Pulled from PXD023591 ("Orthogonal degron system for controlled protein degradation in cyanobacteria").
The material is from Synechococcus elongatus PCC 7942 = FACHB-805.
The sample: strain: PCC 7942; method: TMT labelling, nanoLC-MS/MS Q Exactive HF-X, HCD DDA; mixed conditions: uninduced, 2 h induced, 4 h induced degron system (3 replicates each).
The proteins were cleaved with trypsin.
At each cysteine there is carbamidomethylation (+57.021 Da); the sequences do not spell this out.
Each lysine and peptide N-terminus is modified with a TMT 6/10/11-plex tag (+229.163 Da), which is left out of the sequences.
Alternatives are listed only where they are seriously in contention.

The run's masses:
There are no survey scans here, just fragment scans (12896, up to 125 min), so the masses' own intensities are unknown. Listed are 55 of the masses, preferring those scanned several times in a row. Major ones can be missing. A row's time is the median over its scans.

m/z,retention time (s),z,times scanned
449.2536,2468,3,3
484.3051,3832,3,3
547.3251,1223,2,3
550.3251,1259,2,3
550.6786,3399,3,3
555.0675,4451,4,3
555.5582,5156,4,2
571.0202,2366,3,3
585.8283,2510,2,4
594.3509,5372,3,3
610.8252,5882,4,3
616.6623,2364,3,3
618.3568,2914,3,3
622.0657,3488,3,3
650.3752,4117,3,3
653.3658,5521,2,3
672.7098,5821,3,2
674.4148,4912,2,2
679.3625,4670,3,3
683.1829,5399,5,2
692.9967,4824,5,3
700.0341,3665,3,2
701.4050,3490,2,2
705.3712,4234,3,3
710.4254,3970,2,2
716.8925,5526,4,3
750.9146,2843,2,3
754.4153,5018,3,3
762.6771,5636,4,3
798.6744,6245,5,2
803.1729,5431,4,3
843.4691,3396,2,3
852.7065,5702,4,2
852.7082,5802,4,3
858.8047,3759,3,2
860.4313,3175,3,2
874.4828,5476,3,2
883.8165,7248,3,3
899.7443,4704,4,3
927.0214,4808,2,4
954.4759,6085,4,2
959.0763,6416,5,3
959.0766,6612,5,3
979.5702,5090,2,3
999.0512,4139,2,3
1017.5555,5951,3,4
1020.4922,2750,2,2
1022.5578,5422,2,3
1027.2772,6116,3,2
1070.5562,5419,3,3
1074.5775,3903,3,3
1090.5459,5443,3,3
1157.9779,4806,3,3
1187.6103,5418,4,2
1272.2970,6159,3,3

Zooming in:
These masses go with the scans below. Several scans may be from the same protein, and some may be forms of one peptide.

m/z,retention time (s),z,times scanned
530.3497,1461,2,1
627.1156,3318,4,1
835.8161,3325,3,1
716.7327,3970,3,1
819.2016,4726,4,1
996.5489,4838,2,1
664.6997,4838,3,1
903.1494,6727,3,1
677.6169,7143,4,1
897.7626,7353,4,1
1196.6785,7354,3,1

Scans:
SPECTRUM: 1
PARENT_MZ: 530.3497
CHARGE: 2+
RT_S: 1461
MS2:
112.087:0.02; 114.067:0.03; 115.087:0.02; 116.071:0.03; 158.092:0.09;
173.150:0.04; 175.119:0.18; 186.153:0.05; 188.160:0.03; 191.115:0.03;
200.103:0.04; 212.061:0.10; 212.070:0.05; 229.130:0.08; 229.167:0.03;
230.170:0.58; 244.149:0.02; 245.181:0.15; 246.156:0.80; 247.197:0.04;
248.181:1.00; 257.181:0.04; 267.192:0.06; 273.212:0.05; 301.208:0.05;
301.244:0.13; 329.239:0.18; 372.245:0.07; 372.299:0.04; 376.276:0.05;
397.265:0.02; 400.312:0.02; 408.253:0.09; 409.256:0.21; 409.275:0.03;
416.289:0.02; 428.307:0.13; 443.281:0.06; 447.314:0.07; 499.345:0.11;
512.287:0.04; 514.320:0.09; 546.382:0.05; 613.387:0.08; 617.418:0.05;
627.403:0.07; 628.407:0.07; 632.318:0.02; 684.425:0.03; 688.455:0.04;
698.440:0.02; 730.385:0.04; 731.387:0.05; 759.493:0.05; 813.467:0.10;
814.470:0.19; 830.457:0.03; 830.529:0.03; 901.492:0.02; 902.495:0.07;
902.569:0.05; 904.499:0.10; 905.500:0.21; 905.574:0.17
Top hit: AAAAVAK
Match confidence: good, 90%
Protein: Probable cytosol aminopeptidase (pepA, O06865)
Annotation: 376.276 -> y1; 447.314 -> y2; 546.382 -> y3; 617.418 -> y4; 688.455 -> y5; 759.493 -> y6; 301.208 -> b1; 372.245 -> b2; 443.281 -> b3; 514.320 -> b4; 613.387 -> b5; 684.425 -> b6; 273.212 -> a1; 230.170 -> whole tag
Further peaks fit a co-eluting peptide: VVAQADAR, charge 2, m/z 529.81; its peaks: 175.119 -> y1; 246.156 -> y2; 428.307 -> b2; 499.345 -> b3; 627.403 -> b4; 698.440 -> b5; 730.385 -> y7; 813.467 -> b6

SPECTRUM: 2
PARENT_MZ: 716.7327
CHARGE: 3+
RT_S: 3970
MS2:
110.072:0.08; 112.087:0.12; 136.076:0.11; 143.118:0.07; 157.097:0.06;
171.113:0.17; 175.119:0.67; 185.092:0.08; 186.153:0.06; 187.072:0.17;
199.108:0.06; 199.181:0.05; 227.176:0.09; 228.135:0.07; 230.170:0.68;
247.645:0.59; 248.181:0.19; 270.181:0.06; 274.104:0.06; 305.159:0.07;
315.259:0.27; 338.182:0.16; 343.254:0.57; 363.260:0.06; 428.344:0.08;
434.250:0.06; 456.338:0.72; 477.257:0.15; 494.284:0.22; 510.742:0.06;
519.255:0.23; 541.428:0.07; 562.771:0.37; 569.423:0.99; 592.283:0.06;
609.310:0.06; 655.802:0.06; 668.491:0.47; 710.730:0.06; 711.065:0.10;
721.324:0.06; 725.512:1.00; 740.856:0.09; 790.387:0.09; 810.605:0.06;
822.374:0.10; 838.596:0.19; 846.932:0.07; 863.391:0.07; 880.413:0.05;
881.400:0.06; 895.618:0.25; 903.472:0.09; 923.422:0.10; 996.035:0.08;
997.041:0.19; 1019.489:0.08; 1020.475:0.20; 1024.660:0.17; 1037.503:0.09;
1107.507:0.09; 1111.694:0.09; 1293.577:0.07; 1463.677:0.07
Top hit: LILVGLGESPTTEDYRR
Match confidence: firm, 99%
Protein: Probable cytosol aminopeptidase (pepA, O06865)
Annotation: 175.119 -> y1; 494.284 -> y3; 247.645 -> y3++; 609.310 -> y4; 305.159 -> y4++; 1037.503 -> y8; 519.255 -> y8++; 562.771 -> y9++; 655.802 -> y11++; 740.856 -> y13++; 790.387 -> y14++; 846.932 -> y15++; 903.472 -> y16++; 343.254 -> b1; 456.338 -> b2; 569.423 -> b3; 668.491 -> b4; 725.512 -> b5; 838.596 -> b6; 895.618 -> b7; 1024.660 -> b8; 1111.694 -> b9; 477.257 -> y3-NH3; 592.283 -> y4-NH3; 721.324 -> y5-NH3; 822.374 -> y6-NH3; 923.422 -> y7-NH3; 1019.489 -> y8-H2O; 1020.475 -> y8-NH3; 510.742 -> y8-NH3++; 1107.507 -> y9-NH3; 1293.577 -> y11-NH3; 1463.677 -> y13-NH3; 315.259 -> a1; 428.344 -> a2; 541.428 -> a3; 810.605 -> a6; 710.730 -> p-H2O+++; 711.065 -> p-NH3+++; 143.118 -> int(GL-CO); 157.097 -> int(VG); 171.113 -> int(GL); 185.092 -> int(SP); 187.072 -> int(GE); 199.108 -> int(PT); 199.181 -> int(IL-CO); 227.176 -> int(IL); 228.135 -> int(GLG); 270.181 -> int(LVG); 274.104 -> int(GES); 112.087 -> imm R-NH3; 136.076 -> imm Y; 230.170 -> whole tag

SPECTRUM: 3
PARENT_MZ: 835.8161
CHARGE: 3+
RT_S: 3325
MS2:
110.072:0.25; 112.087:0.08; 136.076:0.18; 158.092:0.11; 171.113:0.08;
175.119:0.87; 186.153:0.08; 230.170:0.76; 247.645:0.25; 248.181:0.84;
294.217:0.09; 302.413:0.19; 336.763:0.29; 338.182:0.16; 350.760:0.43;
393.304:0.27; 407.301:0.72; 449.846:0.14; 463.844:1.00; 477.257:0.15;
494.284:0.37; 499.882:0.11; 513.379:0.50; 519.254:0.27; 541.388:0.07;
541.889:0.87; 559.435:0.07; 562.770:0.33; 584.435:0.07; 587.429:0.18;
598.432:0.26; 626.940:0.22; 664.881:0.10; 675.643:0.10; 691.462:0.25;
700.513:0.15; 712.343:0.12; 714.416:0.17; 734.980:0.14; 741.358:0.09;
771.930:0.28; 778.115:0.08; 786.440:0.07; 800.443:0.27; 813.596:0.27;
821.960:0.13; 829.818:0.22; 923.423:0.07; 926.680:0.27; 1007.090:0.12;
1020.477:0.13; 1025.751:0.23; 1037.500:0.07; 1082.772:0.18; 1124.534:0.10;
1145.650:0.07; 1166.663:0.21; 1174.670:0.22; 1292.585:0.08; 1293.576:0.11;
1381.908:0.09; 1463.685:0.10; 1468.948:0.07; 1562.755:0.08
Compared with scan 2, the neutral mass is about 357.25 Da heavier. Recurring here: that scan's y1, y3, y3++, y8, y8++ and y9++. Shifted by that mass: that scan's b1 to 700.513 (b2 here), b2 to 813.596 (b3 here), b3 to 926.680 (b4 here), b4 to 1025.751 (b5 here), b5 to 1082.772 (b6 here).
Top hit: KLILVGLGESPTTEDYRR
Match confidence: firm, 99%
Protein: Probable cytosol aminopeptidase (pepA, O06865)
Annotation: 175.119 -> y1; 494.284 -> y3; 247.645 -> y3++; 1037.500 -> y8; 519.254 -> y8++; 1124.534 -> y9; 562.770 -> y9++; 712.343 -> y12++; 587.429 -> b1; 294.217 -> b1++; 700.513 -> b2; 350.760 -> b2++; 813.596 -> b3; 407.301 -> b3++; 926.680 -> b4; 463.844 -> b4++; 1025.751 -> b5; 513.379 -> b5++; 1082.772 -> b6; 541.889 -> b6++; 598.432 -> b7++; 626.940 -> b8++; 1381.908 -> b9; 691.462 -> b9++; 1468.948 -> b10; 734.980 -> b10++; 158.092 -> y1-NH3; 477.257 -> y3-NH3; 923.423 -> y7-NH3; 1020.477 -> y8-NH3; 1292.585 -> y11-H2O; 1293.576 -> y11-NH3; 1463.685 -> y13-NH3; 1562.755 -> y14-NH3; 559.435 -> a1; 829.818 -> p-H2O+++; 171.113 -> int(GL); 112.087 -> imm R-NH3; 136.076 -> imm Y; 230.170 -> whole tag

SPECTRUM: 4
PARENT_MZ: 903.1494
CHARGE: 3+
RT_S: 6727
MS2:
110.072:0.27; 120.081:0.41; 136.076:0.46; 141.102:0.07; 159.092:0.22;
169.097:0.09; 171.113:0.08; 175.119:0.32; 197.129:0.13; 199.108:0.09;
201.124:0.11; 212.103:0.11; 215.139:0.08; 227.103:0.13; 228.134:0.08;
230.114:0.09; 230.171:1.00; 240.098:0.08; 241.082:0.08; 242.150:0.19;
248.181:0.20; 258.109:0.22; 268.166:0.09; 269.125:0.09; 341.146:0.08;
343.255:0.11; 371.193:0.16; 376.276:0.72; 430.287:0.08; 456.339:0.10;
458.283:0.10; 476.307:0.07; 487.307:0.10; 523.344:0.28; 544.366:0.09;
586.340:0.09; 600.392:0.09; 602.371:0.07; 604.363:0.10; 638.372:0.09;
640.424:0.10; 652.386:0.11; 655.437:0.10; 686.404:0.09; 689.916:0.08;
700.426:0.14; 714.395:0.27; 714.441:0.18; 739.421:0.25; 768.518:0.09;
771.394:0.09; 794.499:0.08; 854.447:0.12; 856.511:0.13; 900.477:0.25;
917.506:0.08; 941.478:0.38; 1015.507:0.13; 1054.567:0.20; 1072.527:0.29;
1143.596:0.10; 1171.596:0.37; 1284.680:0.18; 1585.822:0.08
Top hit: LDQQWNGVLQELISDSEFK
Match confidence: firm, 99%
Protein: Probable cytosol aminopeptidase (pepA, O06865)
Annotation: 376.276 -> y1; 523.344 -> y2; 652.386 -> y3; 739.421 -> y4; 854.447 -> y5; 941.478 -> y6; 1054.567 -> y7; 343.255 -> b1; 458.283 -> b2; 586.340 -> b3; 714.395 -> b4; 900.477 -> b5; 430.287 -> a2; 686.404 -> a4; 371.193 -> int(LQE); 120.081 -> imm F; 159.092 -> imm W; 230.171 -> whole tag

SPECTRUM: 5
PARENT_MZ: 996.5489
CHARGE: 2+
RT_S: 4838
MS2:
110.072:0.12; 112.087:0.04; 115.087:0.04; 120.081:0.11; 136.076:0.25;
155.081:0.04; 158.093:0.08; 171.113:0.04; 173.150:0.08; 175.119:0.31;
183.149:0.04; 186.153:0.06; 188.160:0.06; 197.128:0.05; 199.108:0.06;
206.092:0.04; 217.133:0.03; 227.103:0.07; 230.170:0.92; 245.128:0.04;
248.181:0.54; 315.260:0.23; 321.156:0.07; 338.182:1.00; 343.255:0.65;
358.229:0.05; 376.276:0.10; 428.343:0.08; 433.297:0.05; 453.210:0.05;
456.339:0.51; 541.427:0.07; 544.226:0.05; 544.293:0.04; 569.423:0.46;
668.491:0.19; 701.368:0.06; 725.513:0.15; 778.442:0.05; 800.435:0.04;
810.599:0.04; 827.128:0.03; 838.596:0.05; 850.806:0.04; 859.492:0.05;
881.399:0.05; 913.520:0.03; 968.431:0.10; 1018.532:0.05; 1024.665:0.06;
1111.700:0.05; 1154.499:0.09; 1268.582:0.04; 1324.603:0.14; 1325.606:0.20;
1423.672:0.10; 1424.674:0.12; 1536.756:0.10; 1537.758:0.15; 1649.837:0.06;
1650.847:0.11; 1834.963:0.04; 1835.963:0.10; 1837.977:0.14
Against scan 2, this peptide measures about 156.09 Da lighter. Shared peaks include scan 2's b2, b3, b4, b5, b6, b8, b9 and y1. Shifted by that mass: that scan's y3 to 338.182 (y2 here), y4 to 453.210 (y3 here), y8 to 881.399 (y7 here).
Top hit: LILVGLGESPTTEDYR
Match confidence: firm, 99%
Protein: Probable cytosol aminopeptidase (pepA, O06865)
Annotation: 175.119 -> y1; 338.182 -> y2; 453.210 -> y3; 881.399 -> y7; 968.431 -> y8; 1154.499 -> y10; 1324.603 -> y12; 1423.672 -> y13; 1536.756 -> y14; 1649.837 -> y15; 343.255 -> b1; 456.339 -> b2; 569.423 -> b3; 668.491 -> b4; 725.513 -> b5; 838.596 -> b6; 1024.665 -> b8; 1111.700 -> b9; 158.093 -> y1-NH3; 321.156 -> y2-NH3; 315.260 -> a1; 428.343 -> a2; 541.427 -> a3; 810.599 -> a6; 171.113 -> int(GL); 199.108 -> int(PT); 544.226 -> int(PTTED); 112.087 -> imm R-NH3; 136.076 -> imm Y; 230.170 -> whole tag; 1325.606 -> y12 iso1; 1424.674 -> y13 iso1; 1537.758 -> y14 iso1; 1650.847 -> y15 iso1

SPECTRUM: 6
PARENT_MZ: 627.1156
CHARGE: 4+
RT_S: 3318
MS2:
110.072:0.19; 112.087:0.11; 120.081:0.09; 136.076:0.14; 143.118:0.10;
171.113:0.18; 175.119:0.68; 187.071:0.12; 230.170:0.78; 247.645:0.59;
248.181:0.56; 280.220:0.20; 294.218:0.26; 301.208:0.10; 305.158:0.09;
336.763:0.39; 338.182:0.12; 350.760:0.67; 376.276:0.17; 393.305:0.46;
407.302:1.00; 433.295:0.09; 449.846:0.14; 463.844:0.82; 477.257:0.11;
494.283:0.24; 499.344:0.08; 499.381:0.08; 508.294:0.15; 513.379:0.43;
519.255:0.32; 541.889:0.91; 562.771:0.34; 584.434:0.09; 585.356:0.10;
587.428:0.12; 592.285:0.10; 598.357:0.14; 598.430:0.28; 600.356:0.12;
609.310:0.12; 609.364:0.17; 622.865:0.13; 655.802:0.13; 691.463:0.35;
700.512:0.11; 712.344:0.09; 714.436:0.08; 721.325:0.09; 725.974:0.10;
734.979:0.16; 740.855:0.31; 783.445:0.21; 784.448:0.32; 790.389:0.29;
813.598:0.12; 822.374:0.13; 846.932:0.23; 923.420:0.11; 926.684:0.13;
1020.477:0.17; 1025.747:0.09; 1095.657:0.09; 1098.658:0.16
Same neutral mass as scan 3, at another charge and at about the same time. Recurring here: that scan's b9++, b10++, y1, y3, y3++, y8++, y9++ and y12++.
Top hit: KLILVGLGESPTTEDYRR
Match confidence: firm, 99%
Protein: Probable cytosol aminopeptidase (pepA, O06865)
Annotation: 175.119 -> y1; 494.283 -> y3; 247.645 -> y3++; 609.310 -> y4; 305.158 -> y4++; 519.255 -> y8++; 562.771 -> y9++; 655.802 -> y11++; 712.344 -> y12++; 740.855 -> y13++; 790.389 -> y14++; 846.932 -> y15++; 587.428 -> b1; 294.218 -> b1++; 700.512 -> b2; 350.760 -> b2++; 813.598 -> b3; 407.302 -> b3++; 926.684 -> b4; 463.844 -> b4++; 1025.747 -> b5; 513.379 -> b5++; 541.889 -> b6++; 598.430 -> b7++; 691.463 -> b9++; 734.979 -> b10++; 477.257 -> y3-NH3; 592.285 -> y4-NH3; 721.325 -> y5-NH3; 822.374 -> y6-NH3; 923.420 -> y7-NH3; 1020.477 -> y8-NH3; 725.974 -> b10-H2O++; 622.865 -> p-NH3++++; 143.118 -> int(GL-CO); 171.113 -> int(GL); 187.071 -> int(GE); 112.087 -> imm R-NH3; 136.076 -> imm Y; 230.170 -> whole tag

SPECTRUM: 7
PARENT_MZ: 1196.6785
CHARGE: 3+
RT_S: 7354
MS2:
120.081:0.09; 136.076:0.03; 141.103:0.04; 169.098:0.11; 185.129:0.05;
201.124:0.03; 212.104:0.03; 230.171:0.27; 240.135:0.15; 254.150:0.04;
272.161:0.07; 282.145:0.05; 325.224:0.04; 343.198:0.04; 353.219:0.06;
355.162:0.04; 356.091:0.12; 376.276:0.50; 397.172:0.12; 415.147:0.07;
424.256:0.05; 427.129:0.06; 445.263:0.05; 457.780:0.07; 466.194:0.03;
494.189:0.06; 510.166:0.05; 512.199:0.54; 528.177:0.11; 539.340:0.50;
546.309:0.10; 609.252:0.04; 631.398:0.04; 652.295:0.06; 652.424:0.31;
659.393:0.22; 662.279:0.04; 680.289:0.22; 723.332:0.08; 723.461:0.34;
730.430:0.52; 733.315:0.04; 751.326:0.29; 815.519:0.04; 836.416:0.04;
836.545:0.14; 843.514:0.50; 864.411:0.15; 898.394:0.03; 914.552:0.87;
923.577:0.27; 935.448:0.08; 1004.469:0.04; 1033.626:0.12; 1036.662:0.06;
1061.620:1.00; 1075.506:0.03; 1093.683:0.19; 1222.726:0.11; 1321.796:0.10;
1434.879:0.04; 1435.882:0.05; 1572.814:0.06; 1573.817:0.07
Top hit: SQTLAIAFPPSDDPAAIASAIVEGISLALYK
Match confidence: firm, 99%
Protein: Probable cytosol aminopeptidase (pepA, O06865)
Annotation: 376.276 -> y1; 539.340 -> y2; 652.424 -> y3; 723.461 -> y4; 836.545 -> y5; 923.577 -> y6; 1036.662 -> y7; 1093.683 -> y8; 1222.726 -> y9; 1321.796 -> y10; 1434.879 -> y11; 445.263 -> b2; 546.309 -> b3; 659.393 -> b4; 730.430 -> b5; 843.514 -> b6; 914.552 -> b7; 1061.620 -> b8; 1572.814 -> b13; 631.398 -> a4; 815.519 -> a6; 1033.626 -> a8; 141.103 -> int(PA-CO); 169.098 -> int(PA); 185.129 -> int(LA); 201.124 -> int(IS); 240.135 -> int(PAA); 254.150 -> int(IAS-H2O); 272.161 -> int(IAS); 282.145 -> int(PPS); 343.198 -> int(QTL); 353.219 -> int(PAAI); 355.162 -> int(DPAA); 397.172 -> int(PPSD); 415.147 -> int(PSDD); 424.256 -> int(PAAIA); 512.199 -> int(PPSDD); 609.252 -> int(PPSDDP); 120.081 -> imm F; 136.076 -> imm Y; 230.171 -> whole tag; 1435.882 -> y11 iso1; 1573.817 -> b13 iso1

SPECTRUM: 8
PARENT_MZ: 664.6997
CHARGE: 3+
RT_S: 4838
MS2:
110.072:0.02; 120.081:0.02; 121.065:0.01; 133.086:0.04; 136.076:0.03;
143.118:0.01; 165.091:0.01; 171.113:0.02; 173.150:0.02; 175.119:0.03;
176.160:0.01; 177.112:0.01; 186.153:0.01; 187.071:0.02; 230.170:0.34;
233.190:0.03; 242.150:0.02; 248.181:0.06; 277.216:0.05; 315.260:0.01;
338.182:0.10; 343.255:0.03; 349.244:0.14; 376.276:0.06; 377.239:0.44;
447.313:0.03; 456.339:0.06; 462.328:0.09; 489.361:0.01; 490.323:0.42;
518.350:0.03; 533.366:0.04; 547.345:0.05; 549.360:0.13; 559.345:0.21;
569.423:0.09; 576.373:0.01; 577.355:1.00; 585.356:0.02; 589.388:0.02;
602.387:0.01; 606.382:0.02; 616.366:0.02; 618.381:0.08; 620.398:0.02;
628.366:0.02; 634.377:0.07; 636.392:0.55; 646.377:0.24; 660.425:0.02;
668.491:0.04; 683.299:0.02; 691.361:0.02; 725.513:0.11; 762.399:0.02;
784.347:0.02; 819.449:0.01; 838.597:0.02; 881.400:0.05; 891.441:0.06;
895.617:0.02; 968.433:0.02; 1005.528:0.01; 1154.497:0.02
The same neutral mass as scan 5, in a different charge state and at about the same time. Shared peaks include that scan's b4, b5, b6, y1, y2, y7, y8 and y10.
Top hit: LILVGLGESPTTEDYR
Match confidence: good, 90%
Protein: Probable cytosol aminopeptidase (pepA, O06865)
Annotation: 175.119 -> y1; 338.182 -> y2; 683.299 -> y5; 784.347 -> y6; 881.400 -> y7; 968.433 -> y8; 1154.497 -> y10; 343.255 -> b1; 456.339 -> b2; 569.423 -> b3; 668.491 -> b4; 725.513 -> b5; 838.597 -> b6; 895.617 -> b7; 315.260 -> a1; 136.076 -> imm Y; 230.170 -> whole tag

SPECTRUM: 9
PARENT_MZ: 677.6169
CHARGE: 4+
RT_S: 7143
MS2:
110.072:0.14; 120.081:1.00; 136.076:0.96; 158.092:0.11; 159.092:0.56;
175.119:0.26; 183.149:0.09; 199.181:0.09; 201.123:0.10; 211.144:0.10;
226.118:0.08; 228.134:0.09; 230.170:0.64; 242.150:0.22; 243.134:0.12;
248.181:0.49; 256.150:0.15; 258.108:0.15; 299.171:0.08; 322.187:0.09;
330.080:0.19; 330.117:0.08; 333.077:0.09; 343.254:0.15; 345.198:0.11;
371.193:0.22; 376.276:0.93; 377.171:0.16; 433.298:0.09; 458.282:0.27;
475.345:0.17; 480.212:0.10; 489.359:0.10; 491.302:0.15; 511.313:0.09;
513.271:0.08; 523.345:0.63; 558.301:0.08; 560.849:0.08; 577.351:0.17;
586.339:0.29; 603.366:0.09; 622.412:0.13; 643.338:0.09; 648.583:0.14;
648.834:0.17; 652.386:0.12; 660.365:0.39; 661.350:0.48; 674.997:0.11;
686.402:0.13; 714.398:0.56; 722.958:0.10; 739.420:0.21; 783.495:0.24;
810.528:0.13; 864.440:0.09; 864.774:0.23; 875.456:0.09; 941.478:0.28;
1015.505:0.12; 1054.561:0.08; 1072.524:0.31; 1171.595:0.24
The same neutral mass as scan 4, at another charge, but 7 min later. Recurring here: scan 4's b3, b4, y1, y2, y3, y4, y6 and y7.
Top hit: LDQQWNGVLQELISDSEFK
Match confidence: firm, 99%
Protein: Probable cytosol aminopeptidase (pepA, O06865)
Annotation: 376.276 -> y1; 523.345 -> y2; 652.386 -> y3; 739.420 -> y4; 941.478 -> y6; 1054.561 -> y7; 343.254 -> b1; 458.282 -> b2; 586.339 -> b3; 714.398 -> b4; 686.402 -> a4; 371.193 -> int(LQE); 120.081 -> imm F; 159.092 -> imm W; 230.170 -> whole tag

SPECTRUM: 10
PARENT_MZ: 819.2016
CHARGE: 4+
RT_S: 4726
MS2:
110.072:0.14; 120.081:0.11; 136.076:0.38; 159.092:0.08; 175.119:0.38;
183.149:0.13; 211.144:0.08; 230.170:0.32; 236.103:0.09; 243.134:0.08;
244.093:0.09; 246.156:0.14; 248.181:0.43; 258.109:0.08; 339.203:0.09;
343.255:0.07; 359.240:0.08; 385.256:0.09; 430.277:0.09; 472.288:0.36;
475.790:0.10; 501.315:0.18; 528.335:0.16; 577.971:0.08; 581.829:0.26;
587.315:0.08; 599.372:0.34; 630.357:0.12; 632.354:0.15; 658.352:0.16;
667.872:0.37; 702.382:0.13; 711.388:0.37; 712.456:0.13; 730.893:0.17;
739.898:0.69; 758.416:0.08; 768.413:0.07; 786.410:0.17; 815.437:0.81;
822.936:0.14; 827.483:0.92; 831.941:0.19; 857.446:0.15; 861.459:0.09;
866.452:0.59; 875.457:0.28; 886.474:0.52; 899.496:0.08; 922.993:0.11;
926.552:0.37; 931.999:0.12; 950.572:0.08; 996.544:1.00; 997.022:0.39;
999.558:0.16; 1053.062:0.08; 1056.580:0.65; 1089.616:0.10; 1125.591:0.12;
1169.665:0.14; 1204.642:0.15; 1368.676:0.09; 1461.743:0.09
Top hit: FKSEPDTASGPSSIELLGLAGQEAAIAR
Match confidence: firm, 99%
Protein: Probable cytosol aminopeptidase (pepA, O06865)
Annotation: 175.119 -> y1; 246.156 -> y2; 359.240 -> y3; 430.277 -> y4; 501.315 -> y5; 630.357 -> y6; 758.416 -> y7; 815.437 -> y8; 886.474 -> y9; 999.558 -> y10; 1056.580 -> y11; 1169.665 -> y12; 950.572 -> b4; 475.790 -> b4++; 581.829 -> b6++; 632.354 -> b7++; 667.872 -> b8++; 711.388 -> b9++; 739.898 -> b10++; 831.941 -> b12++; 875.457 -> b13++; 931.999 -> b14++; 1053.062 -> b16++; 702.382 -> b9-H2O++; 730.893 -> b10-H2O++; 822.936 -> b12-H2O++; 866.452 -> b13-H2O++; 922.993 -> b14-H2O++; 243.134 -> int(IE); 258.109 -> int(QE); 120.081 -> imm F; 230.170 -> whole tag
Further peaks fit a co-eluting peptide: IGGAALDVYDQEPLQADSPLR, charge 3, m/z 819.77; its peaks: 385.256 -> y3; 472.288 -> y4; 528.335 -> b4; 587.315 -> y5; 599.372 -> b5; 658.352 -> y6; 712.456 -> b6; 786.410 -> y7; 827.483 -> b7; 899.496 -> y8; 926.552 -> b8; 996.544 -> y9; 1089.616 -> b9; 1125.591 -> y10; 1204.642 -> b10; 1368.676 -> y12; 1461.743 -> b12

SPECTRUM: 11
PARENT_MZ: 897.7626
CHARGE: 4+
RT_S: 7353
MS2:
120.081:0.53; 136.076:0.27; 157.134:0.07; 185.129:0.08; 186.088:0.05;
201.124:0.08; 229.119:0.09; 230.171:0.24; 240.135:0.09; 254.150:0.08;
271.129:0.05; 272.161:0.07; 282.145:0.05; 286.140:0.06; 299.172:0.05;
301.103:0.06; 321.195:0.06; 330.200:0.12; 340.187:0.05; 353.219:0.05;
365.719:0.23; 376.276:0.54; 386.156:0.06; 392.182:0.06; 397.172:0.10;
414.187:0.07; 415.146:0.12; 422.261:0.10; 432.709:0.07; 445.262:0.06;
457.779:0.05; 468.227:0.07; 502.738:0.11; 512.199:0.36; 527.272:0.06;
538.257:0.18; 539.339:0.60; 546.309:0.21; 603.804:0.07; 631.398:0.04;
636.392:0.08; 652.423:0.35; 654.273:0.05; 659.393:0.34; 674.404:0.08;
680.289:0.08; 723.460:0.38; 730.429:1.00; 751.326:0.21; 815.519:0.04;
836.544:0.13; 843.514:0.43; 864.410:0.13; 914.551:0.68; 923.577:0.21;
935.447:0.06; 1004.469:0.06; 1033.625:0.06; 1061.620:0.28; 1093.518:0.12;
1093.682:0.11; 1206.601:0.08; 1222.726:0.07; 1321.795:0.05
Same neutral mass as scan 7, in a different charge state and at about the same time. The peaks in common include scan 7's y2, y3, y4, y5, y6, y8, y9 and y10.
Top hit: SQTLAIAFPPSDDPAAIASAIVEGISLALYK
Match confidence: good, 90%
Protein: Probable cytosol aminopeptidase (pepA, O06865)
Annotation: 376.276 -> y1; 539.339 -> y2; 652.423 -> y3; 723.460 -> y4; 836.544 -> y5; 923.577 -> y6; 1093.682 -> y8; 1222.726 -> y9; 1321.795 -> y10; 445.262 -> b2; 546.309 -> b3; 659.393 -> b4; 730.429 -> b5; 843.514 -> b6; 914.551 -> b7; 1061.620 -> b8; 631.398 -> a4; 815.519 -> a6; 1033.625 -> a8; 157.134 -> int(LA-CO); 185.129 -> int(LA); 201.124 -> int(IS); 229.119 -> int(VE); 240.135 -> int(PAA); 254.150 -> int(IAS-H2O); 272.161 -> int(IAS); 282.145 -> int(PPS); 286.140 -> int(VEG); 353.219 -> int(PAAI); 397.172 -> int(PPSD); 415.146 -> int(PSDD); 512.199 -> int(PPSDD); 120.081 -> imm F; 136.076 -> imm Y; 230.171 -> whole tag

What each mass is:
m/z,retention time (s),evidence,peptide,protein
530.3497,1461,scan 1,AAAAVAK,pepA
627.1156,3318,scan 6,KLILVGLGESPTTEDYRR,pepA
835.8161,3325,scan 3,KLILVGLGESPTTEDYRR,pepA
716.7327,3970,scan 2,LILVGLGESPTTEDYRR,pepA
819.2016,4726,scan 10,FKSEPDTASGPSSIELLGLAGQEAAIAR,pepA
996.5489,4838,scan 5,LILVGLGESPTTEDYR,pepA
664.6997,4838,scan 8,LILVGLGESPTTEDYR,pepA
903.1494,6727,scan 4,LDQQWNGVLQELISDSEFK,pepA
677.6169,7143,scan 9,LDQQWNGVLQELISDSEFK,pepA
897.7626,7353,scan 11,SQTLAIAFPPSDDPAAIASAIVEGISLALYK,pepA
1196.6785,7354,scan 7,SQTLAIAFPPSDDPAAIASAIVEGISLALYK,pepA

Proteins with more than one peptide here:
- Scans 1, 2, 3, 4, 5, 6, 7, 8, 9, 10 and 11: 7 peptides of Probable cytosol aminopeptidase (pepA, O06865). These scans cover residues 38-56, 73-97, 104-134 and 138-165 of its 486 residues.